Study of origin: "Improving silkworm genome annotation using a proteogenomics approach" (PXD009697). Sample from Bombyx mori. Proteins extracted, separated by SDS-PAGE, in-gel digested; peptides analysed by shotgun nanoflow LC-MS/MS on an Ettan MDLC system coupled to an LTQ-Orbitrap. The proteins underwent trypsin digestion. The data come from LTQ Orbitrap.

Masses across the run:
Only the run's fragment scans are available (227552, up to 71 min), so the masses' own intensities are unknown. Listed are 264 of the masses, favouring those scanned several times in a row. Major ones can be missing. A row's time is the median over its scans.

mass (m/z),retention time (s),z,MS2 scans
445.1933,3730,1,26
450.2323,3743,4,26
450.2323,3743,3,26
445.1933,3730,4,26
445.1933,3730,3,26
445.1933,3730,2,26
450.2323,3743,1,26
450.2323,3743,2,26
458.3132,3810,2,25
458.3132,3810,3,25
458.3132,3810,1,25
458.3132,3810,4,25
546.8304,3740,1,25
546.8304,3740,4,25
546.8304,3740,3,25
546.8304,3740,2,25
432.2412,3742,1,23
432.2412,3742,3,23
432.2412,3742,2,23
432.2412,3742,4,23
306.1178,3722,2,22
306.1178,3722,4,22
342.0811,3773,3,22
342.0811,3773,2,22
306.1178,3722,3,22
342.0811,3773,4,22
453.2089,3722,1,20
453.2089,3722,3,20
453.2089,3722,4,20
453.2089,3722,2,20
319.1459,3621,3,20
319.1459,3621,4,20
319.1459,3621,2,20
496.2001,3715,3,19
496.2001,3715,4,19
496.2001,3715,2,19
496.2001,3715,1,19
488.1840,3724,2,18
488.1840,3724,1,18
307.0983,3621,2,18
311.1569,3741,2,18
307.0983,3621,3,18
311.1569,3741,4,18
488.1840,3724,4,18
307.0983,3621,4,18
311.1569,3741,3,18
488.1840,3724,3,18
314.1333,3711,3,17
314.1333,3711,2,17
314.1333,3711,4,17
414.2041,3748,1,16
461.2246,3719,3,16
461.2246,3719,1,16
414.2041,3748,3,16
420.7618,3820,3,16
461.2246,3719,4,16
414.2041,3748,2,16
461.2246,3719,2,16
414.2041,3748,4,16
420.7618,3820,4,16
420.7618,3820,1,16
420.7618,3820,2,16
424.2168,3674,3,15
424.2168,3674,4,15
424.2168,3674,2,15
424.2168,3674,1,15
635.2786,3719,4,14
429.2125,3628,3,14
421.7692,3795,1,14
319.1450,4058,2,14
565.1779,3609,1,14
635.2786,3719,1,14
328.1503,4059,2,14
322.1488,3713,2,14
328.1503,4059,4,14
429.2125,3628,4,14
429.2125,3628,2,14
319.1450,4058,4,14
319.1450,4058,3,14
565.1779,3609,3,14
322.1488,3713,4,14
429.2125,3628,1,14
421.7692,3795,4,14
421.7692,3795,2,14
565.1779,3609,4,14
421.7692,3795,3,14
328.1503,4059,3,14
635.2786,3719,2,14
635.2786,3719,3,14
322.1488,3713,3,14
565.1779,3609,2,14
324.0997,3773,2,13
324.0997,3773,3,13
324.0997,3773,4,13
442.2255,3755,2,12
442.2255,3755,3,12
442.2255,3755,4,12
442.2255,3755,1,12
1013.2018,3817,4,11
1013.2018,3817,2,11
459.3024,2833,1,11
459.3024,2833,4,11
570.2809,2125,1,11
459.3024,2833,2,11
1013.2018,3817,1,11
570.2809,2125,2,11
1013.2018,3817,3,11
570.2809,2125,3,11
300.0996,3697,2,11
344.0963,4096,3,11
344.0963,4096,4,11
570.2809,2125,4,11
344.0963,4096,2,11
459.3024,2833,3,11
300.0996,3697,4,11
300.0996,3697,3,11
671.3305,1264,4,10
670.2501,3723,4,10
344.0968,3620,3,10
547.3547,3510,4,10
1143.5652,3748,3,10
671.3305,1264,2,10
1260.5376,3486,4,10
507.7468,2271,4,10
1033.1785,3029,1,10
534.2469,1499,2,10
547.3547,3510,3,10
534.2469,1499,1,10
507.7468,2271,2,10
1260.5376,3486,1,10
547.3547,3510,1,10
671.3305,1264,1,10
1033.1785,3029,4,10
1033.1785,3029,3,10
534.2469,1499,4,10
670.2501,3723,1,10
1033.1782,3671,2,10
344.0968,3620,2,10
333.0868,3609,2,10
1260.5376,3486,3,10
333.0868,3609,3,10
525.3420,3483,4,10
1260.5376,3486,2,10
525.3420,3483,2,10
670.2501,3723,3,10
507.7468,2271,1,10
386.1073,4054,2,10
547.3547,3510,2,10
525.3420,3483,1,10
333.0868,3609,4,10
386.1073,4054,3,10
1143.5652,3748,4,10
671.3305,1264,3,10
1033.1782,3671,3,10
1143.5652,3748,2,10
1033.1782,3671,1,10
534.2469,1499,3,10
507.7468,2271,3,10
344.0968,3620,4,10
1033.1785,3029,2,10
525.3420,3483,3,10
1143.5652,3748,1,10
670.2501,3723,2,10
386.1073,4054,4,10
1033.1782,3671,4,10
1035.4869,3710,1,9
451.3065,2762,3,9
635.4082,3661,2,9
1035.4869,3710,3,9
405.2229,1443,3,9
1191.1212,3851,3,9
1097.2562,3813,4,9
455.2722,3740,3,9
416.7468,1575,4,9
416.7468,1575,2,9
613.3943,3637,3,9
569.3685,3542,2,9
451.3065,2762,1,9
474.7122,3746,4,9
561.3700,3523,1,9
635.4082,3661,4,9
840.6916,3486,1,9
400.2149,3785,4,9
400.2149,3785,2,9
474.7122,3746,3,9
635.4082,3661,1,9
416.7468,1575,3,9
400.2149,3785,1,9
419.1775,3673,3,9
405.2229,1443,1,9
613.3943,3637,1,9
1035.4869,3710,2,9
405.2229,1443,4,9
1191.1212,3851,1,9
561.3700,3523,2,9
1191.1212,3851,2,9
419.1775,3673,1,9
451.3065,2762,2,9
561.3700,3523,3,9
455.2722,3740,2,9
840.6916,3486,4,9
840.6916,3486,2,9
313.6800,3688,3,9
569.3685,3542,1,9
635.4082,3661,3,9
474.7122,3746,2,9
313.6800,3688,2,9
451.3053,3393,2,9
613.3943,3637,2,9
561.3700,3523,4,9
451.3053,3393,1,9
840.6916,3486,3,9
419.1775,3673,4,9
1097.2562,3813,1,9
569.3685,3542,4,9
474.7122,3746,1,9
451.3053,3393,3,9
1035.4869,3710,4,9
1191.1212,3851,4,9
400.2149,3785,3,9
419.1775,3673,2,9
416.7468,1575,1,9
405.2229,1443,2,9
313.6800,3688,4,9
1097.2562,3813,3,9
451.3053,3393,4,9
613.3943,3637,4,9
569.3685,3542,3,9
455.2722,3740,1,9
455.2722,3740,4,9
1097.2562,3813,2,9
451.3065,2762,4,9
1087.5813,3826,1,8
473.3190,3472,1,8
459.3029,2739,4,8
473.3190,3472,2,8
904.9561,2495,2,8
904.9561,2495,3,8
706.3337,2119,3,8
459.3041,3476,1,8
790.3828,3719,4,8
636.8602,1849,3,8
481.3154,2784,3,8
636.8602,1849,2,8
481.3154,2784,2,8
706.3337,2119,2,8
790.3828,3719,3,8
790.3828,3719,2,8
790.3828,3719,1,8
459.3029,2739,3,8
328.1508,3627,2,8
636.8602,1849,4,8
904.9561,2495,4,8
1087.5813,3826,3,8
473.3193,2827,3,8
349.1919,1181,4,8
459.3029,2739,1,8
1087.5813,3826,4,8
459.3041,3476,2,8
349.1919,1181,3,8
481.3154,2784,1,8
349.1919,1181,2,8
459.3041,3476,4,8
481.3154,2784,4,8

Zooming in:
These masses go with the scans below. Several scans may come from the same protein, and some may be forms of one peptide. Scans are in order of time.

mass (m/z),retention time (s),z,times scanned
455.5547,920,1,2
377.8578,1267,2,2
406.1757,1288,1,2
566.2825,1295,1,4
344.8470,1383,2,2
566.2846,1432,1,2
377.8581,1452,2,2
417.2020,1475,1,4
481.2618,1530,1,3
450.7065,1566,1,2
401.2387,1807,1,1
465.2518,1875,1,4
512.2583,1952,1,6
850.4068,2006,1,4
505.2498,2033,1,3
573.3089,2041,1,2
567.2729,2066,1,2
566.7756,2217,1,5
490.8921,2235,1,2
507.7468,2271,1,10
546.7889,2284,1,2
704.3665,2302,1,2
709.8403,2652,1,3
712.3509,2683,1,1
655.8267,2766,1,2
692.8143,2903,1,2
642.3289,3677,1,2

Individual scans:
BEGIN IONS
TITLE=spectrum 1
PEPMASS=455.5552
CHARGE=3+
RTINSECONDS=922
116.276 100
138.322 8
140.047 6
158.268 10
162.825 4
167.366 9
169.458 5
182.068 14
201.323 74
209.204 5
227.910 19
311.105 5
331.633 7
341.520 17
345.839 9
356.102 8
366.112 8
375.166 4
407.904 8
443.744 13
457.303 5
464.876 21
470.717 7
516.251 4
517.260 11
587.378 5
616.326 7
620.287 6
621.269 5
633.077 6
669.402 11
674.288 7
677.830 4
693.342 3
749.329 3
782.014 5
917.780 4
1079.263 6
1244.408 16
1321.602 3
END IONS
Call: KVSSN(deam)VQ(deam)ETNEK - 25%; else KVSSN(deam)VQETN(deam)EK - 10%
Localization is not certain.
From: Apolipophorin-III (692632, A0A8R2R2W4), if the peptide is right
Interpreted peaks (best match): 375.166 is y6²⁺, 517.260 is b5, 616.326 is b6, 620.287 is y5, 749.329 is y6

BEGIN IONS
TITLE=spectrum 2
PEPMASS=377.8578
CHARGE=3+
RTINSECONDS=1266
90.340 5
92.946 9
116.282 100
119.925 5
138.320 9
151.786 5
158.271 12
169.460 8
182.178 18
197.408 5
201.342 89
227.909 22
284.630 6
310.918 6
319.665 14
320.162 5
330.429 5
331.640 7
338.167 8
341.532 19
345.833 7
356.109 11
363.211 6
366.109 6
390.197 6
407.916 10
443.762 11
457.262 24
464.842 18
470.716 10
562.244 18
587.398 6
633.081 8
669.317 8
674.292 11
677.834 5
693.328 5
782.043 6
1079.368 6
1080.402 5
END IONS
Call: SLQGALGDAN(deam)GK - 35%
From: Apolipophorin-III (692632, A0A8R2R2W4), if the peptide is right
Interpreted peaks: 338.167 is y7²⁺, 390.197 is y4, 562.244 is y6

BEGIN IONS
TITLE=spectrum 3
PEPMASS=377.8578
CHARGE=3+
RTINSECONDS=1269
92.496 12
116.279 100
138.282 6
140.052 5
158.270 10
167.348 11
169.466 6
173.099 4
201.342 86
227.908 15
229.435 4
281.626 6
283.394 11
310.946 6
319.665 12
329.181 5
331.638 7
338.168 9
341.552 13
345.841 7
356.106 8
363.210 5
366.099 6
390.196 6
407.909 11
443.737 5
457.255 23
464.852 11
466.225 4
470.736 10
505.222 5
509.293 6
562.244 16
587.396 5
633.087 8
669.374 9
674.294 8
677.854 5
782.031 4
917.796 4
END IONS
Call: SLQGALGDAN(deam)GK - 70%
From: Apolipophorin-III (692632, A0A8R2R2W4), if the peptide is right
Interpreted peaks: 281.626 is y6²⁺, 329.181 is b3, 338.168 is y7²⁺, 390.196 is y4, 466.225 is y10²⁺, 505.222 is y5, 562.244 is y6

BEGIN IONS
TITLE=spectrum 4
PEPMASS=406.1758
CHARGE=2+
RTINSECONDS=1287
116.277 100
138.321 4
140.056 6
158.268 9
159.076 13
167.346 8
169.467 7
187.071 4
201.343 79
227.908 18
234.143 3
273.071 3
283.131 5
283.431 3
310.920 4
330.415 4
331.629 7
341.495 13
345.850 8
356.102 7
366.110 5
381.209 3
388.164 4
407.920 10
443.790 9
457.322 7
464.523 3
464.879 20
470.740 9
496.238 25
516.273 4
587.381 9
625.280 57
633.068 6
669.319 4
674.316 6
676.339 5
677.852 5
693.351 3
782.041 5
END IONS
Call: DAQ(deam)DFSK - 98%
From: Apolipophorin-III (692632, A0A8R2R2W4)
Interpreted peaks: 159.076 is a2, 187.071 is b2, 234.143 is y2, 381.209 is y3, 496.238 is y4, 625.280 is y5

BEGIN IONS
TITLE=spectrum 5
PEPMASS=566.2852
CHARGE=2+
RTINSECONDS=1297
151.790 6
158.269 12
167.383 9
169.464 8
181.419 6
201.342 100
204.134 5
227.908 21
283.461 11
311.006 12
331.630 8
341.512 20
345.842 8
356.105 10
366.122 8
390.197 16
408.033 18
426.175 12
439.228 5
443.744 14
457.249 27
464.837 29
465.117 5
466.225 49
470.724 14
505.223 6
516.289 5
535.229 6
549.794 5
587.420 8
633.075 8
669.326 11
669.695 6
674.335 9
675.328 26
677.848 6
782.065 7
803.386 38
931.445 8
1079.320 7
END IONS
Call: SLQGALGDAN(deam)GK - 95%
From: Apolipophorin-III (692632, A0A8R2R2W4)
Interpreted peaks: 204.134 is y2, 390.197 is y4, 439.228 is b5-H2O, 466.225 is y10²⁺, 505.223 is y5, 675.328 is y7, 803.386 is y9, 931.445 is y10

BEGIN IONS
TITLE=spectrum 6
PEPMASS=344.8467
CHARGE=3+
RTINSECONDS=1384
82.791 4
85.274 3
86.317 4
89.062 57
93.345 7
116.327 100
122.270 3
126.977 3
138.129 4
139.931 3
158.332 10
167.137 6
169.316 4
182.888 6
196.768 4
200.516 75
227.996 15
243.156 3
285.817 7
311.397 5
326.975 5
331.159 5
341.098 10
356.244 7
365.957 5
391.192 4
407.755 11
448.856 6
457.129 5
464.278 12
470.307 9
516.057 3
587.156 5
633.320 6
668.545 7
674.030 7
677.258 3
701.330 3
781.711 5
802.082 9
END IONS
Call: unknown

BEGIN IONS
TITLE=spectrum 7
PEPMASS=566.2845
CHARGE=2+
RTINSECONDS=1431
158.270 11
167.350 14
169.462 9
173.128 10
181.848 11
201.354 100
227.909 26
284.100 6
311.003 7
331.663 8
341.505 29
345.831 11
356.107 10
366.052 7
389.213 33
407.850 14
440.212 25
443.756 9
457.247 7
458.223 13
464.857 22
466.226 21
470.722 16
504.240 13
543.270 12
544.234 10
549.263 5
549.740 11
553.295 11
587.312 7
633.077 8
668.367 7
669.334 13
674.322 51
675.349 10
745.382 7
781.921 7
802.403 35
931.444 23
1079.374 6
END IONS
Call: SLQ(deam)GALGDANGK - 99%
From: Apolipophorin-III (692632, A0A8R2R2W4)
Interpreted peaks: 173.128 is a2, 389.213 is y4, 440.212 is b5-H2O, 458.223 is b5, 466.226 is y10²⁺, 504.240 is y5, 544.234 is y6-NH3, 553.295 is b6-H2O, 745.382 is y8, 802.403 is y9, 931.444 is y10

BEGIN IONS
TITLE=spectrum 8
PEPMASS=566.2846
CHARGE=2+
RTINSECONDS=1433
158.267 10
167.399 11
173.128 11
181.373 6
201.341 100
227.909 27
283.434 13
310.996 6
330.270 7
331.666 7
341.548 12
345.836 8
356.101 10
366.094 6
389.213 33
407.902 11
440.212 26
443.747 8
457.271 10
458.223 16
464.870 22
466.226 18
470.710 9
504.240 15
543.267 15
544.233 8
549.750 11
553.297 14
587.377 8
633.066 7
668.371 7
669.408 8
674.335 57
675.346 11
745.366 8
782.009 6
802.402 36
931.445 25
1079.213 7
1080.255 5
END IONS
Same precursor as scan 7 and at about the same time. Shared peaks include that scan's b5, y4, y5, y9, y10 and y10²⁺.
Call: SLQ(deam)GALGDANGK - 90%
From: Apolipophorin-III (692632, A0A8R2R2W4)
Interpreted peaks: 173.128 is a2, 389.213 is y4, 440.212 is b5-H2O, 458.223 is b5, 466.226 is y10²⁺, 504.240 is y5, 544.233 is y6-NH3, 553.297 is b6-H2O, 802.402 is y9, 931.445 is y10

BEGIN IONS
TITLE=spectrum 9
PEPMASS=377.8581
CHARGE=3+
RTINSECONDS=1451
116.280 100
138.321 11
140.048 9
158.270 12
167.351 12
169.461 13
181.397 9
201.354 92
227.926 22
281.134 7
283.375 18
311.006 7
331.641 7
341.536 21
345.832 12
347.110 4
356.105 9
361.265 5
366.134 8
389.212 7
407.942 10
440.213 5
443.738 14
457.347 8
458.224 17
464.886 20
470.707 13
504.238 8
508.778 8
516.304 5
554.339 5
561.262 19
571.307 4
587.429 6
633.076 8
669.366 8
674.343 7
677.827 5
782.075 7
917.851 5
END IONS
Same neutral mass as scan 7, in a different charge state and at about the same time. The peaks in common include that scan's b5, y4 and y5.
Call: SLQ(deam)GALGDANGK - 75%
From: Apolipophorin-III (692632, A0A8R2R2W4), if the peptide is right
Interpreted peaks: 281.134 is y6²⁺, 389.212 is y4, 440.213 is b5-H2O, 458.224 is b5, 504.238 is y5, 561.262 is y6, 571.307 is b6, 674.343 is y7

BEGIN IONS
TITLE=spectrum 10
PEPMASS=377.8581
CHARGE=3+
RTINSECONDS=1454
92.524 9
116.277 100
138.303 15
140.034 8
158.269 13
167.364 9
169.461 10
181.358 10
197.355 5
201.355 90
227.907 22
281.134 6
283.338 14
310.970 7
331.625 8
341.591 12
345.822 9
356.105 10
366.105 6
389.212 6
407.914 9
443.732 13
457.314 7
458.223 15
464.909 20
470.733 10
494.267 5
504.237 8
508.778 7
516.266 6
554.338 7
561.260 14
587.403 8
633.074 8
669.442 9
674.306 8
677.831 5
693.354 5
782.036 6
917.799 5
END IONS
The same neutral mass as scan 7, in a different charge state and at about the same time. Shared peaks include that scan's b5, y4 and y5.
Call: SLQ(deam)GALGDANGK - 65%
From: Apolipophorin-III (692632, A0A8R2R2W4), if the peptide is right
Interpreted peaks: 281.134 is y6²⁺, 389.212 is y4, 458.223 is b5, 504.237 is y5, 561.260 is y6

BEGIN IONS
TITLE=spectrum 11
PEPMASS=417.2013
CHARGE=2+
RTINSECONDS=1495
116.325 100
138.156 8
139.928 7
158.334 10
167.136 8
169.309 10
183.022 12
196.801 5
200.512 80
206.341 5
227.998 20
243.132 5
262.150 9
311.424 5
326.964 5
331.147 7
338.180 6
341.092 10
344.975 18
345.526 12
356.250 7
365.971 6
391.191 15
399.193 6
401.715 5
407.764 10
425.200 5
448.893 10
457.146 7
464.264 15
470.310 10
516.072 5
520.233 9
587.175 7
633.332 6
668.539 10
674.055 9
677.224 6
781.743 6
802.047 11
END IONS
Call: EALEQ(deam)SR - 80%
From: Apolipophorin-III (692632, A0A8R2R2W4), if the peptide is right
Interpreted peaks: 262.150 is y2, 391.191 is y3, 425.200 is b4-H2O, 520.233 is y4, 633.332 is y5

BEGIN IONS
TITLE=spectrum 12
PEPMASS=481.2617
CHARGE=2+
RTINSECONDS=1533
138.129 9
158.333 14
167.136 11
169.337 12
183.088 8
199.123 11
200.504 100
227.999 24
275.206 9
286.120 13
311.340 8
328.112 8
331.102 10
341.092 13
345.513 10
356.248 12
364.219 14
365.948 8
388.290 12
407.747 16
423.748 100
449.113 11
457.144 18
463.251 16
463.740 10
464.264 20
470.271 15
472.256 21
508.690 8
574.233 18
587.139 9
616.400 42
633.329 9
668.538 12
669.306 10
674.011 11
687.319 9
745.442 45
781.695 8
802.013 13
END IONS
Call: N(deam)TQ(deam)EVIKK - 99%
From: Apolipophorin-III (692632, A0A8R2R2W4)
Interpreted peaks: 275.206 is y2, 328.112 is b3-H2O, 364.219 is y6-H2O²⁺, 388.290 is y3, 423.748 is y7²⁺, 472.256 is precursor-H2O²⁺, 574.233 is b5, 616.400 is y5, 669.306 is b6-H2O, 687.319 is b6, 745.442 is y6

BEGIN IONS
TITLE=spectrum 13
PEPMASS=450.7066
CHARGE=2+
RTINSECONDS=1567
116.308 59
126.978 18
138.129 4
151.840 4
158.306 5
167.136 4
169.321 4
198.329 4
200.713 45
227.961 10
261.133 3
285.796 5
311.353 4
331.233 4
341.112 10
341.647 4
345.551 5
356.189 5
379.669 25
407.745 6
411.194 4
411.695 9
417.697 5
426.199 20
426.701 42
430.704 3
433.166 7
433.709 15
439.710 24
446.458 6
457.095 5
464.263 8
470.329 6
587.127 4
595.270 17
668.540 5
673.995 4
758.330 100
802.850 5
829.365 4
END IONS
Call: AAYDDFAK - 25%
From: Apolipophorin-III (692632, A0A8R2R2W4), if the peptide is right
Interpreted peaks: 379.669 is y6²⁺, 595.270 is y5, 758.330 is y6, 829.365 is y7

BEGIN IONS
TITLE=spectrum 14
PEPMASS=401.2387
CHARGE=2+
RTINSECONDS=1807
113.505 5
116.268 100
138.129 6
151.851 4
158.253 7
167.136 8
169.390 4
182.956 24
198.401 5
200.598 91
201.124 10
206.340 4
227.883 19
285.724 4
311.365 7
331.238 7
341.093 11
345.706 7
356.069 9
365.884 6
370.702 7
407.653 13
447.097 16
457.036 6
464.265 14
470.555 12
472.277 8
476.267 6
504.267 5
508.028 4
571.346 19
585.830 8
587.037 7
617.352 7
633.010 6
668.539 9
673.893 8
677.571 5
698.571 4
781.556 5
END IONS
Call: no reliable match

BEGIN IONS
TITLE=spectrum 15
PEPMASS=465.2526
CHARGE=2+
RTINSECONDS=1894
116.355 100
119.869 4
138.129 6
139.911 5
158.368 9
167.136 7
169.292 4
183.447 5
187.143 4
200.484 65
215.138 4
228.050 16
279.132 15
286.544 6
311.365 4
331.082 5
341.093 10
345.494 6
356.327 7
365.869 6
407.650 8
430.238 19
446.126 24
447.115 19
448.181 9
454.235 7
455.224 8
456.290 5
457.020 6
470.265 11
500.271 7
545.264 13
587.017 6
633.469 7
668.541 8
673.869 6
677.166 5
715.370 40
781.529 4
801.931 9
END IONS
Call: ITGLDPSAR - 90%
From: Triacylglycerol lipase (692849, Q2F644)
Interpreted peaks: 187.143 is a2, 215.138 is b2, 430.238 is y4, 500.271 is b5, 545.264 is y5, 715.370 is y7

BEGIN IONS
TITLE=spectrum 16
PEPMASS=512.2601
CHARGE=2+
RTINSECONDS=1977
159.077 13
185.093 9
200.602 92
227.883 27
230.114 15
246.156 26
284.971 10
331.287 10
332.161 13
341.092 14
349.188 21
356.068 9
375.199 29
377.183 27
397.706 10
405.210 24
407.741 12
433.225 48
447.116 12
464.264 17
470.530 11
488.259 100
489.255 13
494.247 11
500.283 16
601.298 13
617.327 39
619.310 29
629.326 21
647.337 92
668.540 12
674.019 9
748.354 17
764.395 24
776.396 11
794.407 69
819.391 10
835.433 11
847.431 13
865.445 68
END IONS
Call: unassigned

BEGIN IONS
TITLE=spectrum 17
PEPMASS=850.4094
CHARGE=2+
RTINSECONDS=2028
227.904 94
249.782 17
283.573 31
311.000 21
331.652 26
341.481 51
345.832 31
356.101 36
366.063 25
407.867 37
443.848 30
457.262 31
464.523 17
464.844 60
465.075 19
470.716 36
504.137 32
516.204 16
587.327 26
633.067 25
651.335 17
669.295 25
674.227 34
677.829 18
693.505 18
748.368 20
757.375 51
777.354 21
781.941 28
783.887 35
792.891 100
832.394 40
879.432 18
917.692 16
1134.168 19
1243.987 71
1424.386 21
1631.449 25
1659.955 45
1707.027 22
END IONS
Call: DAPDFFKDIEHHTK - 90%
From: Apolipophorin-III (692632, A0A8R2R2W4)
Interpreted peaks: 651.335 is y10²⁺, 748.368 is y12-H2O²⁺, 757.375 is y12²⁺, 777.354 is b13²⁺, 783.887 is y13-H2O²⁺, 792.891 is y13²⁺, 879.432 is y7

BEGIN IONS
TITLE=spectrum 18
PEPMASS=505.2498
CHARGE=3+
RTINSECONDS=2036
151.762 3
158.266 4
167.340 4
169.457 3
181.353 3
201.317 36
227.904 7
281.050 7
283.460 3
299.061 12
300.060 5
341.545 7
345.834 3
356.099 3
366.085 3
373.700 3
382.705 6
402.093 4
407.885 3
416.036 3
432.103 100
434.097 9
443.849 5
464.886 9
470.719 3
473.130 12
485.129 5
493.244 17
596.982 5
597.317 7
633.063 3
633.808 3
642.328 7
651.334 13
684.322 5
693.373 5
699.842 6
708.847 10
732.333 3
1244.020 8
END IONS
Call: PDFFKDIEHHTK - 85%
From: Apolipophorin-III (692632, A0A8R2R2W4)
Interpreted peaks: 373.700 is y6-H2O²⁺, 382.705 is y6²⁺, 642.328 is y10-H2O²⁺, 651.334 is y10²⁺, 684.322 is b11²⁺, 699.842 is y11-H2O²⁺, 708.847 is y11²⁺, 732.333 is b6-H2O

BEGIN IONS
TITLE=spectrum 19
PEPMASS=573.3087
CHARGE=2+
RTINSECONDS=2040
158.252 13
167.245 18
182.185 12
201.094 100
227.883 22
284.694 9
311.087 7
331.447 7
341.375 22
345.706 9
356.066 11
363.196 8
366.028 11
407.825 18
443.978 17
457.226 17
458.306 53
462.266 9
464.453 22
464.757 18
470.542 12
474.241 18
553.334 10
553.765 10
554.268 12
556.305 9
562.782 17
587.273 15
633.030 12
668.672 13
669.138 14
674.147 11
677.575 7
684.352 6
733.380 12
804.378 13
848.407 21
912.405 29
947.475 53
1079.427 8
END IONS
Call: VVVDGN(deam)VVTSR - 90%
From: DJ-1/PfpI domain-containing protein (100422789, A0A8R2GA95)
Interpreted peaks: 363.196 is y3, 462.266 is y4, 474.241 is y9²⁺, 684.352 is b7, 733.380 is y7, 848.407 is y8, 947.475 is y9

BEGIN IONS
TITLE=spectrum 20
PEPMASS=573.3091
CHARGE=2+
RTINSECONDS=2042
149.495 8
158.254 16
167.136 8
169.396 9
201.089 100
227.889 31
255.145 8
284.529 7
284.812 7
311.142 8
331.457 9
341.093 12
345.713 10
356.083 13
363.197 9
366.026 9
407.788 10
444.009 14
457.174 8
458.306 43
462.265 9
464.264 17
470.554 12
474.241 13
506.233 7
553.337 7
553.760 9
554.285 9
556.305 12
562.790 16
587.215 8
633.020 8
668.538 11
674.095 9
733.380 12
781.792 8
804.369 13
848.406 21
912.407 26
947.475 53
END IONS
The same precursor as scan 19 and at about the same time. Shared peaks include that scan's y3, y4, y7, y8, y9 and y9²⁺.
Call: VVVDGN(deam)VVTSR - 95%
From: DJ-1/PfpI domain-containing protein (100422789, A0A8R2GA95)
Interpreted peaks: 363.197 is y3, 462.265 is y4, 474.241 is y9²⁺, 733.380 is y7, 848.406 is y8, 947.475 is y9

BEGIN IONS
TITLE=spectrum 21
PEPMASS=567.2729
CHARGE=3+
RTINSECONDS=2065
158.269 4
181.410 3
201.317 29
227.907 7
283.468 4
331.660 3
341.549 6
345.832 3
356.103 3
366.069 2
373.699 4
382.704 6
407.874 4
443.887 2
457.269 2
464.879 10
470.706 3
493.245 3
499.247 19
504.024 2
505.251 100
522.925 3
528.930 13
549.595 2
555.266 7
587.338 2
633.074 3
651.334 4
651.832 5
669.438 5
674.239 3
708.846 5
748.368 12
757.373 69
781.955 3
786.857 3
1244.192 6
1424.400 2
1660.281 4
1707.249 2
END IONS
Relative to scan 18, this peptide measures about 186.07 Da heavier. Recurring here: that scan's y6²⁺, y10²⁺ and y11²⁺.
Call: DAPDFFKDIEHHTK - 90%
From: Apolipophorin-III (692632, A0A8R2R2W4)
Interpreted peaks: 373.699 is y6-H2O²⁺, 382.704 is y6²⁺, 505.251 is y4-NH3, 528.930 is y13³⁺, 651.334 is y10²⁺, 651.832 is y10²⁺ M+1, 708.846 is y11²⁺, 748.368 is y12-H2O²⁺, 757.373 is y12²⁺

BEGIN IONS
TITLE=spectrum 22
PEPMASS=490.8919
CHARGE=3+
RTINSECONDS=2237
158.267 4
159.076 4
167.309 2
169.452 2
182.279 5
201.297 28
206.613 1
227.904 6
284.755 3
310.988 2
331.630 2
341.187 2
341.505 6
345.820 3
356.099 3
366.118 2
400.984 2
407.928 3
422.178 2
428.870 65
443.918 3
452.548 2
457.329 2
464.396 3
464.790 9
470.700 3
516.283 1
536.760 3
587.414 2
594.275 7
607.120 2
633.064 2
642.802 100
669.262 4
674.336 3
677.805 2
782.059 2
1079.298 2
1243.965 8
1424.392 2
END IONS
Call: DAPDFFKDIEHH - 45%
From: Apolipophorin-III (692632, A0A8R2R2W4), if the peptide is right
Interpreted peaks: 159.076 is a2, 422.178 is y3, 428.870 is y10³⁺, 452.548 is y11³⁺, 536.760 is y8²⁺, 594.275 is y9²⁺, 642.802 is y10²⁺

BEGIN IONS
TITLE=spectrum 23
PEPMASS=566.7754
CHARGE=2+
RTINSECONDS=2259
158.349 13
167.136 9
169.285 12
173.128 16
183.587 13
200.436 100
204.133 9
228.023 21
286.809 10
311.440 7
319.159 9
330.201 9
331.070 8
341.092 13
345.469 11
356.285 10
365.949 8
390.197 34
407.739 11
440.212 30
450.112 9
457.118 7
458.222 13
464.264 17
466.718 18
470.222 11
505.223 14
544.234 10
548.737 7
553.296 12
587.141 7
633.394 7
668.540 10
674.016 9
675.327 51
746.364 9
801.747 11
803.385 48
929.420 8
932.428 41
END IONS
Relative to scan 5, the neutral mass is about 0.98 Da heavier. Shared peaks include scan 5's y2, y4, y5, y7 and y9. Moved by the same mass, divided by the ion's charge: scan 5's y10 to 932.428, y10²⁺ to 466.718.
Call: SLQ(deam)GALGDAN(deam)GK - 99%
From: Apolipophorin-III (692632, A0A8R2R2W4)
Interpreted peaks: 173.128 is a2, 204.133 is y2, 319.159 is y3, 390.197 is y4, 440.212 is b5-H2O, 458.222 is b5, 466.718 is y10²⁺, 505.223 is y5, 544.234 is y6-H2O, 553.296 is b6-H2O, 675.327 is y7, 746.364 is y8, 803.385 is y9, 929.420 is b10, 932.428 is y10

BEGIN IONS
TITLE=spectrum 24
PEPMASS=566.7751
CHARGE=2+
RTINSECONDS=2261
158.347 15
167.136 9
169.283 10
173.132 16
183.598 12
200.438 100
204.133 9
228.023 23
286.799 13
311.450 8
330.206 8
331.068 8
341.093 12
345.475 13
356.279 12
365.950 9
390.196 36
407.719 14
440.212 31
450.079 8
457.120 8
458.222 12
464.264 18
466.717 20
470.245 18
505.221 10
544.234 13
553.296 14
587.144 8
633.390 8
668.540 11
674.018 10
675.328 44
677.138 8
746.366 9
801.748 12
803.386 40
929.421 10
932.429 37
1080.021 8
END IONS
Same precursor as scan 23 and at about the same time. Shared peaks include that scan's y2, y4, y5, y7, y8, y9, y10 and y10²⁺.
Call: SLQ(deam)GALGDAN(deam)GK - 99%
From: Apolipophorin-III (692632, A0A8R2R2W4)
Interpreted peaks: 204.133 is y2, 390.196 is y4, 440.212 is b5-H2O, 458.222 is b5, 466.717 is y10²⁺, 505.221 is y5, 544.234 is y6-H2O, 553.296 is b6-H2O, 675.328 is y7, 746.366 is y8, 803.386 is y9, 929.421 is b10, 932.429 is y10

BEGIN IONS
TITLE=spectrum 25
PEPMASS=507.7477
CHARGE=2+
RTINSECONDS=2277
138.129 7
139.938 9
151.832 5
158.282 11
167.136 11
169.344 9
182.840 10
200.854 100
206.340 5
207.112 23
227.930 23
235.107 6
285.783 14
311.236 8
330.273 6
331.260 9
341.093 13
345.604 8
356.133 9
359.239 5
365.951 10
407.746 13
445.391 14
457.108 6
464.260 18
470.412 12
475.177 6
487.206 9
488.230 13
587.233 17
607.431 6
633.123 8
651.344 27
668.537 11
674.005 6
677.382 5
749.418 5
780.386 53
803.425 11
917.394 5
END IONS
Call: SFEYELAR - 90%
From: Aminotransferase class I/classII large domain-containing protein (101742893, A0A8R2ANJ4)
Interpreted peaks: 207.112 is a2, 235.107 is b2, 359.239 is y3, 651.344 is y5, 780.386 is y6

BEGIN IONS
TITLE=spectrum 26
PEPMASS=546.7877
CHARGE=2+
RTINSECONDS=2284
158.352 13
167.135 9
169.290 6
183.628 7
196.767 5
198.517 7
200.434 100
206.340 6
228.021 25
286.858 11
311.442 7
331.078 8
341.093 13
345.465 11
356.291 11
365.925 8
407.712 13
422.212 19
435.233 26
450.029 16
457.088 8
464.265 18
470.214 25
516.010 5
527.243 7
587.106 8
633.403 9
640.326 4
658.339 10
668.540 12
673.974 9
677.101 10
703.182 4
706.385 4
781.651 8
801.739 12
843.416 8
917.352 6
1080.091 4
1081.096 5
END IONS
Call: GISQ(deam)SALPYR - 35%
From: Small ribosomal subunit protein uS15 (RpS13, Q5UAN0), if the peptide is right
Interpreted peaks: 435.233 is y3, 527.243 is b6-H2O, 640.326 is b7-H2O, 658.339 is b7, 706.385 is y6

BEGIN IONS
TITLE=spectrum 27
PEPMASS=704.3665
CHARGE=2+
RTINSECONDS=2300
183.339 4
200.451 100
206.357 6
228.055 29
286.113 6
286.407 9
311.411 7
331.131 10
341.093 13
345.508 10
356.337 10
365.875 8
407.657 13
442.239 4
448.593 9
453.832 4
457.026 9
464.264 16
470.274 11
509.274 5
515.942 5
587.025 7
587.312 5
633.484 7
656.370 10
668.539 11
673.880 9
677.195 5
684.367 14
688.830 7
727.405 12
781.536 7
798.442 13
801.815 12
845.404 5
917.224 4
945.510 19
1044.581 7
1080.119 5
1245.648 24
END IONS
Call: AYEVFAATITHGK - 99%
From: Triacylglycerol lipase (692849, Q2F644)
Interpreted peaks: 442.239 is y4, 587.312 is y11²⁺, 656.370 is y6, 727.405 is y7, 798.442 is y8, 945.510 is y9, 1044.581 is y10

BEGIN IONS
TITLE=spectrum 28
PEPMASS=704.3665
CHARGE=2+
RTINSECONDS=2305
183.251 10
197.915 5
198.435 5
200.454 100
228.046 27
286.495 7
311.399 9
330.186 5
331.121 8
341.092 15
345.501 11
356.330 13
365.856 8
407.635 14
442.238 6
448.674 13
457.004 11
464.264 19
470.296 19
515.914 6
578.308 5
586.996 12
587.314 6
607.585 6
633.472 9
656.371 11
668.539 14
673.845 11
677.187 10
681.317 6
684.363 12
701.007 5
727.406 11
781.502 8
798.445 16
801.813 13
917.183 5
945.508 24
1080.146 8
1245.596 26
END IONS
Same precursor as scan 27 and at about the same time. Shared peaks include scan 27's y4, y6, y7, y8, y9 and y11²⁺.
Call: AYEVFAATITHGK - 99%
From: Triacylglycerol lipase (692849, Q2F644)
Interpreted peaks: 442.238 is y4, 578.308 is y11-H2O²⁺, 587.314 is y11²⁺, 656.371 is y6, 681.317 is b6, 727.406 is y7, 798.445 is y8, 945.508 is y9

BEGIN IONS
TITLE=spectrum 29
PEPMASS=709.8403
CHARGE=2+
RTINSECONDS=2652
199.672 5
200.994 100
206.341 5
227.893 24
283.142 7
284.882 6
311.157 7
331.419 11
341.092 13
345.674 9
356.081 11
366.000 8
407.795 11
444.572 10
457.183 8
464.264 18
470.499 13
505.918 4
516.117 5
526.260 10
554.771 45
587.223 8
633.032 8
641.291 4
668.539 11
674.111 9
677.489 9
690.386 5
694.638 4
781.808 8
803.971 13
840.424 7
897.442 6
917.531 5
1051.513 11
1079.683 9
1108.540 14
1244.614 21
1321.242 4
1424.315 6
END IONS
Call: FYGPGGPYSAFAGK - 90%
From: Cytochrome b5 heme-binding domain-containing protein (A0A8R2R2Y2)
Interpreted peaks: 283.142 is a2, 526.260 is y11²⁺, 554.771 is y12²⁺, 840.424 is y8, 897.442 is y9, 1051.513 is y11, 1108.540 is y12

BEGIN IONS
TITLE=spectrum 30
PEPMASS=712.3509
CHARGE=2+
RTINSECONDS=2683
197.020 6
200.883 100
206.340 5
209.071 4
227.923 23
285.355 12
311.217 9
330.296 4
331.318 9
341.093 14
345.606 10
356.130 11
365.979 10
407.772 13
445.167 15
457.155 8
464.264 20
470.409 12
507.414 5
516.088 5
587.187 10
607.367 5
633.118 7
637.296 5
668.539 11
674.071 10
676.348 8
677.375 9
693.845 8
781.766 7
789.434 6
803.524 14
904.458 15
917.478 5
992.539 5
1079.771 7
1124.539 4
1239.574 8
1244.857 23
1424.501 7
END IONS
Call: LADGYDLTAELDK - 90%
From: Serpin domain-containing protein (692573, A0A8R2R4K6)
Interpreted peaks: 676.348 is y6, 789.434 is y7, 904.458 is y8, 1124.539 is y10, 1239.574 is y11

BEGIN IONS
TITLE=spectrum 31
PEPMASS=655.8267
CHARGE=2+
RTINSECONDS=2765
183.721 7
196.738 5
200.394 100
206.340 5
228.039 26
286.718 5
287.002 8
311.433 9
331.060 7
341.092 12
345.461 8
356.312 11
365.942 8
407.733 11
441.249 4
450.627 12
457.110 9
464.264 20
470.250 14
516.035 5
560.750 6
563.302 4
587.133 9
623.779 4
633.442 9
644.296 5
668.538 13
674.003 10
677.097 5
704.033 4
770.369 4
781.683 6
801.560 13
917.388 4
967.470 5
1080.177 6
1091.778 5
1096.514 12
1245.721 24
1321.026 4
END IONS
Call: TLEQ(deam)QFN(deam)SLTK - 35%; else TLEQQ(deam)FN(deam)SLTK - 30%
Localization is not certain.
From: Apolipophorin-III (692632, A0A8R2R2W4), if the peptide is right
Interpreted peaks (best match): 563.302 is y5, 967.470 is y8, 1096.514 is y9

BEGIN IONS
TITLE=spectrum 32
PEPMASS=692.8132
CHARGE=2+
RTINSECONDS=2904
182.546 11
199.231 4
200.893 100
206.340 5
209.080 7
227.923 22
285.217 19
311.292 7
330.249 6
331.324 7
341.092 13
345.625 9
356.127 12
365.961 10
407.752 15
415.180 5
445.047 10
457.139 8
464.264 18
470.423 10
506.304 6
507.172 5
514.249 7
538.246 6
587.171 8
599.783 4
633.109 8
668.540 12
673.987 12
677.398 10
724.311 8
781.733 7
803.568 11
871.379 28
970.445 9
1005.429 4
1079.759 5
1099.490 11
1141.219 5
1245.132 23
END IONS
Call: DAVEVFDADFEK - 99%
From: Serpin domain-containing protein (692573, A0A8R2R4K6)
Interpreted peaks: 415.180 is b4, 514.249 is b5, 538.246 is y4, 599.783 is y10²⁺, 724.311 is y6, 871.379 is y7, 970.445 is y8, 1099.490 is y9

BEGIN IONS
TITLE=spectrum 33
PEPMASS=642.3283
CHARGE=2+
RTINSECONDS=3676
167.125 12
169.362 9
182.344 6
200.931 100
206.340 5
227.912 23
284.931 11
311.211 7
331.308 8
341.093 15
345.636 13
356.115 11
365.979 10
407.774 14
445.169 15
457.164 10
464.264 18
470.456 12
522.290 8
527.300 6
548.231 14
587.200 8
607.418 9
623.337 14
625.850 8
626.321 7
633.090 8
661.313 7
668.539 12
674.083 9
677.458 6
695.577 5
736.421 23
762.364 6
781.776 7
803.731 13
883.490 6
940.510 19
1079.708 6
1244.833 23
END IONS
Call: N(deam)DLGFLTFDLK - 98%
From: Signal peptidase complex subunit 3 (778464, Q1HQ14)
Interpreted peaks: 522.290 is y4, 527.300 is y9²⁺, 548.231 is b5, 623.337 is y5, 661.313 is b6, 736.421 is y6, 762.364 is b7, 883.490 is y7, 940.510 is y8

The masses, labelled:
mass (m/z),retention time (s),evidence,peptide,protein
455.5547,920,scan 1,KVSSN(deam)VQ(deam)ETNEK (only a guess),"Apolipophorin-III (A0A8R2R2W4), if the peptide is right"
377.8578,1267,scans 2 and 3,SLQGALGDAN(deam)GK (uncertain),"Apolipophorin-III (A0A8R2R2W4), if the peptide is right"
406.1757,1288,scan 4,DAQ(deam)DFSK,Apolipophorin-III (A0A8R2R2W4)
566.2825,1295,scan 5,SLQGALGDAN(deam)GK,Apolipophorin-III (A0A8R2R2W4)
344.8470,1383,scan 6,unknown,-
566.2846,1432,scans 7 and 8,SLQ(deam)GALGDANGK,Apolipophorin-III (A0A8R2R2W4)
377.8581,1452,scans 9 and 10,SLQ(deam)GALGDANGK (uncertain),"Apolipophorin-III (A0A8R2R2W4), if the peptide is right"
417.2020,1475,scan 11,EALEQ(deam)SR (uncertain),"Apolipophorin-III (A0A8R2R2W4), if the peptide is right"
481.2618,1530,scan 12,N(deam)TQ(deam)EVIKK,Apolipophorin-III (A0A8R2R2W4)
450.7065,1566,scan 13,AAYDDFAK (only a guess),"Apolipophorin-III (A0A8R2R2W4), if the peptide is right"
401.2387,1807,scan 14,unknown,-
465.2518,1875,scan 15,ITGLDPSAR,Triacylglycerol lipase (Q2F644)
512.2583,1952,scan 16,unknown,-
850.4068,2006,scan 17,DAPDFFKDIEHHTK,Apolipophorin-III (A0A8R2R2W4)
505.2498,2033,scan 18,PDFFKDIEHHTK,Apolipophorin-III (A0A8R2R2W4)
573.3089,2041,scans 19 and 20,VVVDGN(deam)VVTSR,DJ-1/PfpI domain-containing protein (A0A8R2GA95)
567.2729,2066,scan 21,DAPDFFKDIEHHTK,Apolipophorin-III (A0A8R2R2W4)
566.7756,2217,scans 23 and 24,SLQ(deam)GALGDAN(deam)GK,Apolipophorin-III (A0A8R2R2W4)
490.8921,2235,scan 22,DAPDFFKDIEHH (only a guess),"Apolipophorin-III (A0A8R2R2W4), if the peptide is right"
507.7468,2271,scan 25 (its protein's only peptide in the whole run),SFEYELAR,Aminotransferase class I/classII large domain-containing protein (A0A8R2ANJ4) (rests on one peptide)
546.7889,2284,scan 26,GISQ(deam)SALPYR (only a guess),"RpS13, if the peptide is right"
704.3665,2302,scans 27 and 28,AYEVFAATITHGK,Triacylglycerol lipase (Q2F644)
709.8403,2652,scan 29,FYGPGGPYSAFAGK,Cytochrome b5 heme-binding domain-containing protein (A0A8R2R2Y2)
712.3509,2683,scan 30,LADGYDLTAELDK,Serpin domain-containing protein (A0A8R2R4K6)
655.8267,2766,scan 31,TLEQ(deam)QFN(deam)SLTK (only a guess),"Apolipophorin-III (A0A8R2R2W4), if the peptide is right"
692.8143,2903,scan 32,DAVEVFDADFEK,Serpin domain-containing protein (A0A8R2R4K6)
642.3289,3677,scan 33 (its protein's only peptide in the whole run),N(deam)DLGFLTFDLK,Signal peptidase complex subunit 3 (Q1HQ14) (rests on one peptide)

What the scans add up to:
- Scans 4, 5, 7, 8, 12, 17, 18, 21, 23 and 24: 5 peptides of Apolipophorin-III (692632, A0A8R2R2W4). These scans cover residues 110-123, 141-147, 166-177 and 257-264 of its 273 residues. Scans 1, 2, 3, 9, 10, 11, 13, 22 and 31 may belong here too.
- Scans 15, 27 and 28: 2 peptides of Triacylglycerol lipase (692849, Q2F644). These scans cover residues 164-172 and 234-246 of its 295 residues.
- Scans 30 and 32: 2 peptides of Serpin domain-containing protein (692573, A0A8R2R4K6). These scans cover residues 128-139 and 266-278 of its 409 residues.